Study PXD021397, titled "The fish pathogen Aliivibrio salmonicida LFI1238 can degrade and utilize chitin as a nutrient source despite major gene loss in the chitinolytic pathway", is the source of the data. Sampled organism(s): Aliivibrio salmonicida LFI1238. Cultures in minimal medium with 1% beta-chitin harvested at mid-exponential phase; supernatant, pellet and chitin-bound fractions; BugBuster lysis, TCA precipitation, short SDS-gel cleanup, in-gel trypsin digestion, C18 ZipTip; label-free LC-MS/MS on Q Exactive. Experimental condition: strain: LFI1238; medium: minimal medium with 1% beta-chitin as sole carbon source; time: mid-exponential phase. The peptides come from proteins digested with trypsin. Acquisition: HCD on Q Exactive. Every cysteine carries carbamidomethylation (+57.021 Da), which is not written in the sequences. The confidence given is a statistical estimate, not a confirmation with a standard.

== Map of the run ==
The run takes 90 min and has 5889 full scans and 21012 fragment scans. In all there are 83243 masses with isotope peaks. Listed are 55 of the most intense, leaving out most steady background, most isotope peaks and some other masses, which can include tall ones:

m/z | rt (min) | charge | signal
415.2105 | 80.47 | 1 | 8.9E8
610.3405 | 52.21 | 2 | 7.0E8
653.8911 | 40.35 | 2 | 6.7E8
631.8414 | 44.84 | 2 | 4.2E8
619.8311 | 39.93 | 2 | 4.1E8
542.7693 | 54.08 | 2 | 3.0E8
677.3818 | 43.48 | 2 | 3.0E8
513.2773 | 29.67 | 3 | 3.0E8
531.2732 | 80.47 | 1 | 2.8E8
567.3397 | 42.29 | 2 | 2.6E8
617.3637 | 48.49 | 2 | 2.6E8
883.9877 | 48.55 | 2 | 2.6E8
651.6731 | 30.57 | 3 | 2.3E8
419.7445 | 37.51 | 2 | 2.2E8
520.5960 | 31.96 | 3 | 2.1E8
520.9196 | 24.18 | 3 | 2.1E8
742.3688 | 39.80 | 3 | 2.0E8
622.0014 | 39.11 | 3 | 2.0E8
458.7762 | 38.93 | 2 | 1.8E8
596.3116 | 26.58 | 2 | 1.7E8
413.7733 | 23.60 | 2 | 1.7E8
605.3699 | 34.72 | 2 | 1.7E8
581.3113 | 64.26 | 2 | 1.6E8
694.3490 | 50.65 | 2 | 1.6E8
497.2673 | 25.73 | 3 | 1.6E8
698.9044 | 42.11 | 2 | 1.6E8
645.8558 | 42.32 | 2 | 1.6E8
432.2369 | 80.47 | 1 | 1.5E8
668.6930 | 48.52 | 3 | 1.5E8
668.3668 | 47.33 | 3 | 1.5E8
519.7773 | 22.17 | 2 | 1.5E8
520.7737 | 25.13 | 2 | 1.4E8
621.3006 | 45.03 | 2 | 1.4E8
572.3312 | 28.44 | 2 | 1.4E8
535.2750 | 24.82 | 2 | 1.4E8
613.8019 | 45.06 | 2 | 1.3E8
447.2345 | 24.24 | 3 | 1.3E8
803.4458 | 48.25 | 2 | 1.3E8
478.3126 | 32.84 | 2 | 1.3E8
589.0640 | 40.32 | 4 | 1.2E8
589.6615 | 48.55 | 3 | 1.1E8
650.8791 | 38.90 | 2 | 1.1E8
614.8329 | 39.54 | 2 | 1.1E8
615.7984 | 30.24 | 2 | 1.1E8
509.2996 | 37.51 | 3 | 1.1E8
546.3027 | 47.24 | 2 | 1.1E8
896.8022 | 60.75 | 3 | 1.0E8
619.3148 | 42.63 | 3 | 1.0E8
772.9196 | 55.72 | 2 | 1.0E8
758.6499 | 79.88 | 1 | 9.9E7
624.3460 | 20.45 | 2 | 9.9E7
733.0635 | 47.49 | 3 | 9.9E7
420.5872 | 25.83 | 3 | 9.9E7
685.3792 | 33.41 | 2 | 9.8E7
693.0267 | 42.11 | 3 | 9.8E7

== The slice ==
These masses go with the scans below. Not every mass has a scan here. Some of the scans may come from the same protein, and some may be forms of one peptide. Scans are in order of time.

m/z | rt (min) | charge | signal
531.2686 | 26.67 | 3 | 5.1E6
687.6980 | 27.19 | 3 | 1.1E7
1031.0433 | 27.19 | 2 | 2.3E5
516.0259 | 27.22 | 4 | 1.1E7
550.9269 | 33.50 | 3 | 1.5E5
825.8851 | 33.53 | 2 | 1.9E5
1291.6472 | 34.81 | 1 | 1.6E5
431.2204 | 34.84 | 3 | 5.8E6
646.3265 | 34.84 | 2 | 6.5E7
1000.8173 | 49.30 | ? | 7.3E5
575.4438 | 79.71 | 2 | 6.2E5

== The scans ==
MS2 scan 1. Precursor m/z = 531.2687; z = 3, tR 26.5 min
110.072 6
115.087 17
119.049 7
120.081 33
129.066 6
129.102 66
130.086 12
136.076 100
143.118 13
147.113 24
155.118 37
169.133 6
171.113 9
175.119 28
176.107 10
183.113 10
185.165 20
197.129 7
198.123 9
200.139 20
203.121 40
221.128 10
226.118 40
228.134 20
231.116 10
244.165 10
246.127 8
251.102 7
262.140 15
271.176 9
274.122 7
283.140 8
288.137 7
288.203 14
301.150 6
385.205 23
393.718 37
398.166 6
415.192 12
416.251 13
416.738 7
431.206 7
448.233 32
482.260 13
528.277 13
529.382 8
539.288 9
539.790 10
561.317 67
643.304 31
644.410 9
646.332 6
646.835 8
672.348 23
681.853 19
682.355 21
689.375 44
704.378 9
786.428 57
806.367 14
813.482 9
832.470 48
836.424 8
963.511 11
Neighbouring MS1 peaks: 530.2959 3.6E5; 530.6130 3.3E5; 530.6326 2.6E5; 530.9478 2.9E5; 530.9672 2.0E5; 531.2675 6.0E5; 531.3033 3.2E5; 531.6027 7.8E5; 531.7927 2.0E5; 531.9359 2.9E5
Explained peaks:
  175.12 y1 +R
  288.20 y2 +I
  448.23 y3 +C
  561.32 y4 +L
  689.38 y5 +Q
  786.43 y6 +P
  393.72 y6++
  646.33 y10++
  301.15 b3 +GDK
  415.19 b4 +N
  528.28 b5 +I
  643.30 b6 +D
  806.37 b7 +Y
  271.18 y2-NH3
  431.21 y3-NH3
  672.35 y5-NH3
  385.21 y6-NH3++
  283.14 b3-H2O
  398.17 b4-NH3
  198.12 int. PQ-CO
  200.14 int. NI-CO
  226.12 int. PQ
  228.13 int. NI
  246.13 int. LC-CO
  274.12 int. LC
  136.08 Y immonium
  646.84 y10++ M+1
Peptide: GDKNIDYPQLCIR
Assignment confidence: high
Protein: Extracellular protein (VSAL_II0252, B6EQM9)

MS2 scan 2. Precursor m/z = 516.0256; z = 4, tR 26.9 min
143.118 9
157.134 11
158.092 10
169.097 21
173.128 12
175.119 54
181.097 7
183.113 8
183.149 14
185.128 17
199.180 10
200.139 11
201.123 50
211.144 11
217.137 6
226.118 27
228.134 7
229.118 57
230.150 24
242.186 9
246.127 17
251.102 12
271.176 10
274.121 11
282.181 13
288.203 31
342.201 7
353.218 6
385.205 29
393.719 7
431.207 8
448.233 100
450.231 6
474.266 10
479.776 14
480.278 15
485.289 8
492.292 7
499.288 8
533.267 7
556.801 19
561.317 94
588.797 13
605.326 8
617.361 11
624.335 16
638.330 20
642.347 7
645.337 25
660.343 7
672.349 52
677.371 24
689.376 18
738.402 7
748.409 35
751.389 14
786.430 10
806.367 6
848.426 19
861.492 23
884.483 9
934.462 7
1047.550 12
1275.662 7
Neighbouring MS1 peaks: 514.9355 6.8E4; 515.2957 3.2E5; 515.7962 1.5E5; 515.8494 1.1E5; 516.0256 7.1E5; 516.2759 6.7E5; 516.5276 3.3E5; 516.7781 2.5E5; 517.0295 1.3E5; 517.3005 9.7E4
Compared with scan 1, the neutral mass is about 469.29 Da heavier. Recurring here: scan 1's y1, y2, y3, y4, y5, y6 and y6++. Moved by the same mass: that scan's b4 to 884.48 (b8 here), b7 to 1275.66 (b11 here).
Explained peaks:
  175.12 y1 +R
  288.20 y2 +I
  448.23 y3 +C
  561.32 y4 +L
  689.38 y5 +Q
  786.43 y6 +P
  393.72 y6++
  229.12 b2 +VE
  342.20 b3 +L
  642.35 b6 +KGD
  884.48 b8 +KN
  499.29 b9++ +I
  556.80 b10++ +D
  1275.66 b11 +Y
  638.33 b11++
  158.09 y1-NH3
  271.18 y2-NH3
  431.21 y3-NH3
  672.35 y5-NH3
  385.21 y6-NH3++
  624.34 b6-H2O
  201.12 a2
  200.14 int. NI-CO
  226.12 int. PQ
  228.13 int. NI
  242.19 int. LK
  246.13 int. LC-CO
  274.12 int. LC
Peptide: VELKGDKNIDYPQLCIR
Assignment confidence: high
Protein: Extracellular protein (VSAL_II0252, B6EQM9)

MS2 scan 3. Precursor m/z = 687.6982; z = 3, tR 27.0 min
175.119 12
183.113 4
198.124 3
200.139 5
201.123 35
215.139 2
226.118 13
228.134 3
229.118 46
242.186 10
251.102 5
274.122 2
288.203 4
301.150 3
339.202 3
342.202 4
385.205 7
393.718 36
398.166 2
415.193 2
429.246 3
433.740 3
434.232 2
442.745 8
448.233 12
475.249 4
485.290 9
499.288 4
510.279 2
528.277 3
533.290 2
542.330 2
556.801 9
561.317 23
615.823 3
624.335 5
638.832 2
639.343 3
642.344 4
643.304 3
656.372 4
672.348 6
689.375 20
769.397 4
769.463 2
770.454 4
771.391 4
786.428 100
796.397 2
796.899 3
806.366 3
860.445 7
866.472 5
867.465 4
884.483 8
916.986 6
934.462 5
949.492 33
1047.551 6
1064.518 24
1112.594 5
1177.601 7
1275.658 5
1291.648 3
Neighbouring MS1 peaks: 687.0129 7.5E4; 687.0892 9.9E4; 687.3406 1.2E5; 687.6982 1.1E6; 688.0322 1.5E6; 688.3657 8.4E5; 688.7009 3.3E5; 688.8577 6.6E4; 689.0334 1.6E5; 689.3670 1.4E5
The same neutral mass as scan 2, in a different charge state and at about the same time. The peaks in common include scan 2's b11, y1, y2, y3, y4, y5, y6 and y6++.
Explained peaks:
  175.12 y1 +R
  288.20 y2 +I
  448.23 y3 +C
  561.32 y4 +L
  689.38 y5 +Q
  786.43 y6 +P
  393.72 y6++
  949.49 y7 +Y
  475.25 y7++
  1064.52 y8 +D
  1177.60 y9 +I
  1291.65 y10 +N
  796.40 y13++ +GDK
  860.45 y14++ +K
  916.99 y15++ +L
  229.12 b2 +VE
  342.20 b3 +L
  642.34 b6 +KGD
  884.48 b8 +KN
  442.75 b8++
  499.29 b9++ +I
  1112.59 b10 +D
  556.80 b10++
  1275.66 b11 +Y
  672.35 y5-NH3
  769.40 y6-NH3
  385.21 y6-NH3++
  624.34 b6-H2O
  866.47 b8-H2O
  867.47 b8-NH3
  433.74 b8-H2O++
  434.23 b8-NH3++
  201.12 a2
  198.12 int. PQ-CO
  200.14 int. NI-CO
  226.12 int. PQ
  228.13 int. NI
  242.19 int. LK
  274.12 int. LC
  301.15 int. KGD
  339.20 int. PQL
  415.19 int. GDKN
  429.25 int. KGDK
  796.90 y13++ M+1
Peptide: VELKGDKNIDYPQLCIR
Assignment confidence: high
Protein: Extracellular protein (VSAL_II0252, B6EQM9)

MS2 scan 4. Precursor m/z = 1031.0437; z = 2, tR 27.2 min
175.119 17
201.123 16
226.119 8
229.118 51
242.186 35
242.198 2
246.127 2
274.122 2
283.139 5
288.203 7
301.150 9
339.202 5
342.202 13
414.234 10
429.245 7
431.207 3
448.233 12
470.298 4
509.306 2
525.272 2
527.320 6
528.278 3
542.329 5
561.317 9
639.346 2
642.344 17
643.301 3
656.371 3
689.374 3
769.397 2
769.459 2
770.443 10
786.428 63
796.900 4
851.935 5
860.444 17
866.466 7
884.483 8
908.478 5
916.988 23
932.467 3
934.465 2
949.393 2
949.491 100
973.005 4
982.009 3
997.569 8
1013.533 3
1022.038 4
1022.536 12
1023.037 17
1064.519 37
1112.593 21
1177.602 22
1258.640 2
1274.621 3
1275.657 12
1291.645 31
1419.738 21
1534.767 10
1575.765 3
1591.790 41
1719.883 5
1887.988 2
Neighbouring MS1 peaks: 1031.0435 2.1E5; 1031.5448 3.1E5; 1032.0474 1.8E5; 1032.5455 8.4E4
The same neutral mass as scan 3, in a different charge state and at about the same time. Recurring here: scan 3's y5, y6, y7, y8, y9, y10, y14++ and y15++.
Explained peaks:
  175.12 y1 +R
  288.20 y2 +I
  448.23 y3 +C
  561.32 y4 +L
  689.37 y5 +Q
  786.43 y6 +P
  949.49 y7 +Y
  1064.52 y8 +D
  1177.60 y9 +I
  1291.65 y10 +N
  1419.74 y11 +K
  1534.77 y12 +D
  1591.79 y13 +G
  1719.88 y14 +K
  860.44 y14++
  916.99 y15++ +L
  229.12 b2 +VE
  342.20 b3 +L
  470.30 b4 +K
  527.32 b5 +G
  642.34 b6 +D
  770.44 b7 +K
  884.48 b8 +N
  997.57 b9 +I
  1112.59 b10 +D
  1275.66 b11 +Y
  431.21 y3-NH3
  769.40 y6-NH3
  932.47 y7-NH3
  1274.62 y10-NH3
  851.94 y14-NH3++
  908.48 y15-NH3++
  509.31 b5-H2O
  866.47 b8-H2O
  1258.64 b11-NH3
  201.12 a2
  1022.04 precursor-H2O++
  1022.54 precursor-NH3++
  226.12 int. PQ
  242.19 int. LK
  246.13 int. LC-CO
  274.12 int. LC
  301.15 int. KGD
  339.20 int. PQL
  414.23 int. LKGD
  429.25 int. KGDK
  1023.04 precursor-NH3++ M+1
Peptide: VELKGDKNIDYPQLCIR
Assignment confidence: high
Protein: Extracellular protein (VSAL_II0252, B6EQM9)

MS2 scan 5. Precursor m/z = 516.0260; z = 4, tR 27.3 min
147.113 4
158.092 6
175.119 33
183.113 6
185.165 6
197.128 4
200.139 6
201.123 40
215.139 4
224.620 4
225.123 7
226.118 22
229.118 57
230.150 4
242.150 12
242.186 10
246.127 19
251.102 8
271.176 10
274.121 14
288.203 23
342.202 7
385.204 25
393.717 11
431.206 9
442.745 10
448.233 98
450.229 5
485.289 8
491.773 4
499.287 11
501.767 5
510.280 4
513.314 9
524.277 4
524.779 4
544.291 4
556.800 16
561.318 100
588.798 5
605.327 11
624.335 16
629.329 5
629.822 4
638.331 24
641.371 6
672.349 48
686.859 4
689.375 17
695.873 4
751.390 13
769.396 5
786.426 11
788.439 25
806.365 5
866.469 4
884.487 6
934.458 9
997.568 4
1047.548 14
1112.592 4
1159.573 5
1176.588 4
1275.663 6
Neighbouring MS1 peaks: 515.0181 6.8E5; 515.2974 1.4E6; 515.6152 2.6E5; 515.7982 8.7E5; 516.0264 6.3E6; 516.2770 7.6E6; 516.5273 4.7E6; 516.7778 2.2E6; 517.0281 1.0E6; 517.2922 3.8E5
The same precursor as scan 2 and at about the same time. Shared peaks include scan 2's b11++, y1, y2, y3, y4, y5, y6 and y6++.
Explained peaks:
  175.12 y1 +R
  288.20 y2 +I
  448.23 y3 +C
  224.62 y3++
  561.32 y4 +L
  689.38 y5 +Q
  786.43 y6 +P
  393.72 y6++
  229.12 b2 +VE
  342.20 b3 +L
  884.49 b8
  442.75 b8++
  997.57 b9 +I
  499.29 b9++
  1112.59 b10 +D
  556.80 b10++
  1275.66 b11 +Y
  638.33 b11++
  686.86 b12++ +P
  158.09 y1-NH3
  271.18 y2-NH3
  431.21 y3-NH3
  544.29 y4-NH3
  672.35 y5-NH3
  769.40 y6-NH3
  385.20 y6-NH3++
  624.34 b6-H2O
  866.47 b8-H2O
  629.33 b11-H2O++
  629.82 b11-NH3++
  201.12 a2
  226.12 int. PQ
  242.15 int. QL
  242.19 int. LK
  246.13 int. LC-CO
  274.12 int. LC
Peptide: VELKGDKNIDYPQLCIR
Assignment confidence: high
Protein: Extracellular protein (VSAL_II0252, B6EQM9)

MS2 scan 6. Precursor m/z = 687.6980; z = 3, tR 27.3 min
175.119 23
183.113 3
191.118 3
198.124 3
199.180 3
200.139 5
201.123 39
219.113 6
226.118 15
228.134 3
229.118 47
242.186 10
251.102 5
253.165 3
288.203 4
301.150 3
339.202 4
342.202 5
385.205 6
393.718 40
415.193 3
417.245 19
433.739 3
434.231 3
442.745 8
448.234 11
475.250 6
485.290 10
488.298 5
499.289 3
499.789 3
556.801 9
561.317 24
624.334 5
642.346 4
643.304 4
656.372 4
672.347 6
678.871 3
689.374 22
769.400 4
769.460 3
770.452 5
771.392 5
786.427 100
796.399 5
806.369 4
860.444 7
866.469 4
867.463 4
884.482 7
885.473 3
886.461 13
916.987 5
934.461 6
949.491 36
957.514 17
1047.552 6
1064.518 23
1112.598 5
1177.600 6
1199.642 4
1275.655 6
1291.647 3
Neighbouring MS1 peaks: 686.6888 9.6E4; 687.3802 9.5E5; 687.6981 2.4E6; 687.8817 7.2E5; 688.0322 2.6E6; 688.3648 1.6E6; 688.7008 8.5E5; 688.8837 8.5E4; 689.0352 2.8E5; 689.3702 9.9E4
Same precursor as scan 3 and at about the same time. Recurring here: that scan's y7, y7++, y8, y9, y10, y13++, y14++ and y15++.
Explained peaks:
  175.12 y1 +R
  288.20 y2 +I
  448.23 y3 +C
  561.32 y4 +L
  689.37 y5 +Q
  786.43 y6 +P
  393.72 y6++
  949.49 y7 +Y
  475.25 y7++
  1064.52 y8 +D
  1177.60 y9 +I
  1291.65 y10 +N
  796.40 y13++ +GDK
  860.44 y14++ +K
  916.99 y15++ +L
  229.12 b2 +VE
  342.20 b3 +L
  642.35 b6 +KGD
  884.48 b8 +KN
  442.75 b8++
  499.29 b9++ +I
  1112.60 b10 +D
  556.80 b10++
  1275.66 b11 +Y
  672.35 y5-NH3
  769.40 y6-NH3
  385.21 y6-NH3++
  624.33 b6-H2O
  866.47 b8-H2O
  867.46 b8-NH3
  433.74 b8-H2O++
  434.23 b8-NH3++
  201.12 a2
  198.12 int. PQ-CO
  200.14 int. NI-CO
  226.12 int. PQ
  228.13 int. NI
  242.19 int. LK
  301.15 int. KGD
  339.20 int. PQL
  415.19 int. GDKN
  499.79 b9++ M+1
Peptide: VELKGDKNIDYPQLCIR
Assignment confidence: high
Protein: Extracellular protein (VSAL_II0252, B6EQM9)

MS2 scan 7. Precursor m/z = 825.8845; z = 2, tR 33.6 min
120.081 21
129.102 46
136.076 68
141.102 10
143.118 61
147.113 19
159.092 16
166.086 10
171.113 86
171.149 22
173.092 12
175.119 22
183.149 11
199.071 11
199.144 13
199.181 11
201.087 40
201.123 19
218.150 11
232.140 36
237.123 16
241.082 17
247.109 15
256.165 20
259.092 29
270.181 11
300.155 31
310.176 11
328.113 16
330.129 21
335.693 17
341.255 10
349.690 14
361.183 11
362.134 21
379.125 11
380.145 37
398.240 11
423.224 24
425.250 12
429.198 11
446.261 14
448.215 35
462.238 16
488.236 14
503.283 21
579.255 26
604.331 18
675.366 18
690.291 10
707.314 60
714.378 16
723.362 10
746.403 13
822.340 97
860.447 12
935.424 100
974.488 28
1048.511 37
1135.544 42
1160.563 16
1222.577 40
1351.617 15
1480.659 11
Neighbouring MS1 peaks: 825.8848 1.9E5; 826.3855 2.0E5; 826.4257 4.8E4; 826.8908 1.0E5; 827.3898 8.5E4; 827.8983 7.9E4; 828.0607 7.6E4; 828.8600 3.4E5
Explained peaks:
  175.12 y1 +R
  232.14 y2 +G
  361.18 y3 +E
  448.22 y4 +S
  579.26 y5 +M
  707.31 y6 +Q
  822.34 y7 +D
  935.42 y8 +L
  1048.51 y9 +L
  1135.54 y10 +S
  1222.58 y11 +S
  1351.62 y12 +E
  1480.66 y13 +E
  171.11 b2 +VA
  300.16 b3 +E
  429.20 b4 +E
  690.29 y6-NH3
  143.12 a2
  173.09 int. AE-CO
  201.09 int. AE
  201.12 int. SL
  241.08 int. EE-H2O
  259.09 int. EE
  330.13 int. AEE
Peptide: VAEESSLLDQMSEGR
Assignment confidence: high
Protein: Alkanal monooxygenase (luxB, B6ESM4)

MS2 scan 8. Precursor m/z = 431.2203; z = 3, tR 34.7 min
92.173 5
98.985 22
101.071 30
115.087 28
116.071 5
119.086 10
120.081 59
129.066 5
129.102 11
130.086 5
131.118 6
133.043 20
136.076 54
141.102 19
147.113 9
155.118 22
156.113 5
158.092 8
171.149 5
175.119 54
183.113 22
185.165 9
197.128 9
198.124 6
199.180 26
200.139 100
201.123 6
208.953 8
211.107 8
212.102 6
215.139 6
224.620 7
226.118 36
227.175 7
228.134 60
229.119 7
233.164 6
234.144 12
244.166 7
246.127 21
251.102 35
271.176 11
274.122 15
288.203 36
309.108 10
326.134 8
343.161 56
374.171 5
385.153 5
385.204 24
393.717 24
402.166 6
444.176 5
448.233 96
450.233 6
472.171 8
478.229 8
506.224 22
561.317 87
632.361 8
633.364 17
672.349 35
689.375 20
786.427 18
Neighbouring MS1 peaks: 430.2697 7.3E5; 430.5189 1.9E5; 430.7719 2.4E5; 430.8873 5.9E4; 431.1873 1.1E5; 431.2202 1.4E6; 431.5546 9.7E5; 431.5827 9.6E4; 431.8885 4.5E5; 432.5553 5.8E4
Compared with scan 1, the neutral mass is about 300.15 Da lighter. The peaks in common include scan 1's y1, y2, y3, y4, y5, y6 and y6++. Moved by the same mass: scan 1's b5 to 228.13 (b2 here), b6 to 343.16 (b3 here), b7 to 506.22 (b4 here).
Explained peaks:
  175.12 y1 +R
  288.20 y2 +I
  448.23 y3 +C
  224.62 y3++
  561.32 y4 +L
  689.38 y5 +Q
  786.43 y6 +P
  393.72 y6++
  228.13 b2 +NI
  343.16 b3 +D
  506.22 b4 +Y
  158.09 y1-NH3
  271.18 y2-NH3
  672.35 y5-NH3
  385.20 y6-NH3++
  211.11 b2-NH3
  326.13 b3-NH3
  200.14 a2
  478.23 a4
  198.12 int. PQ-CO
  201.12 int. ID-CO
  226.12 int. PQ
  229.12 int. ID
  246.13 int. LC-CO
  274.12 int. LC
  101.07 Q immonium
  133.04 C(cam) immonium
  136.08 Y immonium
Peptide: NIDYPQLCIR
Assignment confidence: high
Protein: Extracellular protein (VSAL_II0252, B6EQM9)

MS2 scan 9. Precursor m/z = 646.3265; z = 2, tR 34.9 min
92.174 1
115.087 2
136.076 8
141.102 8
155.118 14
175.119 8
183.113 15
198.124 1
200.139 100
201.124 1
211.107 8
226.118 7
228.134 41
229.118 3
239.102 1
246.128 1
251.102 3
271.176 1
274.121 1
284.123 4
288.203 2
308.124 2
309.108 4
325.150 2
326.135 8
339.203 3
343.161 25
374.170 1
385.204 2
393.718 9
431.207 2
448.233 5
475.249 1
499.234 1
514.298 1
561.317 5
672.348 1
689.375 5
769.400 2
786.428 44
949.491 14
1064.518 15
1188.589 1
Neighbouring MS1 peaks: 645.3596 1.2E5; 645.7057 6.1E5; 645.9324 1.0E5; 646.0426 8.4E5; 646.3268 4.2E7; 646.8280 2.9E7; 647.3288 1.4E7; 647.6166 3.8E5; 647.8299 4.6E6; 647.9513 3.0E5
Same neutral mass as scan 8, in a different charge state and at about the same time. Shared peaks include scan 8's b3, y1, y2, y3, y4, y5, y6 and y6++.
Explained peaks:
  175.12 y1 +R
  288.20 y2 +I
  448.23 y3 +C
  561.32 y4 +L
  689.38 y5 +Q
  786.43 y6 +P
  393.72 y6++
  949.49 y7 +Y
  475.25 y7++
  1064.52 y8 +D
  228.13 b2 +NI
  343.16 b3 +D
  271.18 y2-NH3
  431.21 y3-NH3
  672.35 y5-NH3
  769.40 y6-NH3
  385.20 y6-NH3++
  211.11 b2-NH3
  325.15 b3-H2O
  326.14 b3-NH3
  200.14 a2
  198.12 int. PQ-CO
  201.12 int. ID-CO
  226.12 int. PQ
  229.12 int. ID
  246.13 int. LC-CO
  274.12 int. LC
  339.20 int. PQL
  499.23 int. PQLC
  136.08 Y immonium
Peptide: NIDYPQLCIR
Assignment confidence: high
Protein: Extracellular protein (VSAL_II0252, B6EQM9)

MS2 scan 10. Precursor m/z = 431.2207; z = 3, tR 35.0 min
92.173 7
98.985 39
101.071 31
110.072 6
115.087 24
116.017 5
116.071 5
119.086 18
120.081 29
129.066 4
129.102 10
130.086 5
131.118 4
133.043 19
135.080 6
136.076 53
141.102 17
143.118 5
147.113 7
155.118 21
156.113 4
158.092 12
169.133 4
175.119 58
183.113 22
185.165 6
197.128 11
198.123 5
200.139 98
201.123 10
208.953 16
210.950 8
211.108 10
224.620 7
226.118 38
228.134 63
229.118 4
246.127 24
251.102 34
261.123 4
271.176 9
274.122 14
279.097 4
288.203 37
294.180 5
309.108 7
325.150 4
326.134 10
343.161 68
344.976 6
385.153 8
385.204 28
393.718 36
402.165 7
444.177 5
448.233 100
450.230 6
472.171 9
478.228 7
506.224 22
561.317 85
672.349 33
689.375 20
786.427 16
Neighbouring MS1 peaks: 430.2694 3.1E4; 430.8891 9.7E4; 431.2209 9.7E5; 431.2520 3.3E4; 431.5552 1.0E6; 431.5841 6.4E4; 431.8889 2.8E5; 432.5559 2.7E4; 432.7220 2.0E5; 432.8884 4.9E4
The same precursor as scan 8 and at about the same time. Recurring here: that scan's y1, y2, y3, y3++, y4, y5, y6 and y6++.
Explained peaks:
  175.12 y1 +R
  288.20 y2 +I
  448.23 y3 +C
  224.62 y3++
  561.32 y4 +L
  689.38 y5 +Q
  786.43 y6 +P
  393.72 y6++
  228.13 b2 +NI
  343.16 b3 +D
  506.22 b4 +Y
  158.09 y1-NH3
  271.18 y2-NH3
  672.35 y5-NH3
  385.20 y6-NH3++
  211.11 b2-NH3
  325.15 b3-H2O
  326.13 b3-NH3
  200.14 a2
  478.23 a4
  198.12 int. PQ-CO
  201.12 int. ID-CO
  226.12 int. PQ
  229.12 int. ID
  246.13 int. LC-CO
  251.10 int. DY-CO
  261.12 int. YP
  274.12 int. LC
  279.10 int. DY
  101.07 Q immonium
  133.04 C(cam) immonium
  136.08 Y immonium
Peptide: NIDYPQLCIR
Assignment confidence: high
Protein: Extracellular protein (VSAL_II0252, B6EQM9)

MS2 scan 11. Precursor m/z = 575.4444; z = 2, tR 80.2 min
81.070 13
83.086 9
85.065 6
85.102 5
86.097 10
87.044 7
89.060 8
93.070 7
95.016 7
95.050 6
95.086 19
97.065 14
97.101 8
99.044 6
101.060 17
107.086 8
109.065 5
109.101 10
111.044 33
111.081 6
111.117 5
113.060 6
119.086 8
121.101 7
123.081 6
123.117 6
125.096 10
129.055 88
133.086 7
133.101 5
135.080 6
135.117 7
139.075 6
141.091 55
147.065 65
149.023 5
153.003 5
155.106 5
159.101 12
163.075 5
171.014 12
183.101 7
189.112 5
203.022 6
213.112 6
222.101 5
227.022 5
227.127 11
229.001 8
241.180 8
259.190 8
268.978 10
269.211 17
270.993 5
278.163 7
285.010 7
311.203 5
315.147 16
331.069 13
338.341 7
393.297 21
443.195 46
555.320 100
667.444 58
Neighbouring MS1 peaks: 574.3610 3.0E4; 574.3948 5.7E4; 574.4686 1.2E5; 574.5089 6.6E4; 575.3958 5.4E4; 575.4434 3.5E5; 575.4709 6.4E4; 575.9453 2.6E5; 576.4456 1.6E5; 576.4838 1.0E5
Explained peaks: -
Peptide: no reliable match

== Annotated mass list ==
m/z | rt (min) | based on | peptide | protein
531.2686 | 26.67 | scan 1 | GDKNIDYPQLCIR | Extracellular protein (B6EQM9)
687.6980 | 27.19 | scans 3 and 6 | VELKGDKNIDYPQLCIR | Extracellular protein (B6EQM9)
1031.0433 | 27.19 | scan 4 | VELKGDKNIDYPQLCIR | Extracellular protein (B6EQM9)
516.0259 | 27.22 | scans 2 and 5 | VELKGDKNIDYPQLCIR | Extracellular protein (B6EQM9)
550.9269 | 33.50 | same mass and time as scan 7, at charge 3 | VAEESSLLDQMSEGR | luxB
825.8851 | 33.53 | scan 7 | VAEESSLLDQMSEGR | luxB
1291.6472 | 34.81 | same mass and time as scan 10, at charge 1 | NIDYPQLCIR | Extracellular protein (B6EQM9)
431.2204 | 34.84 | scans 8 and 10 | NIDYPQLCIR | Extracellular protein (B6EQM9)
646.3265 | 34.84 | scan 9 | NIDYPQLCIR | Extracellular protein (B6EQM9)
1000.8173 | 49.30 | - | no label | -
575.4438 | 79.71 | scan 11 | no label | -

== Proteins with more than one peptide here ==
- Scans 1, 2, 3, 4, 5, 6, 8, 9 and 10: 3 peptides of Extracellular protein (VSAL_II0252, B6EQM9). These scans cover residues 32-48 of its 434 residues.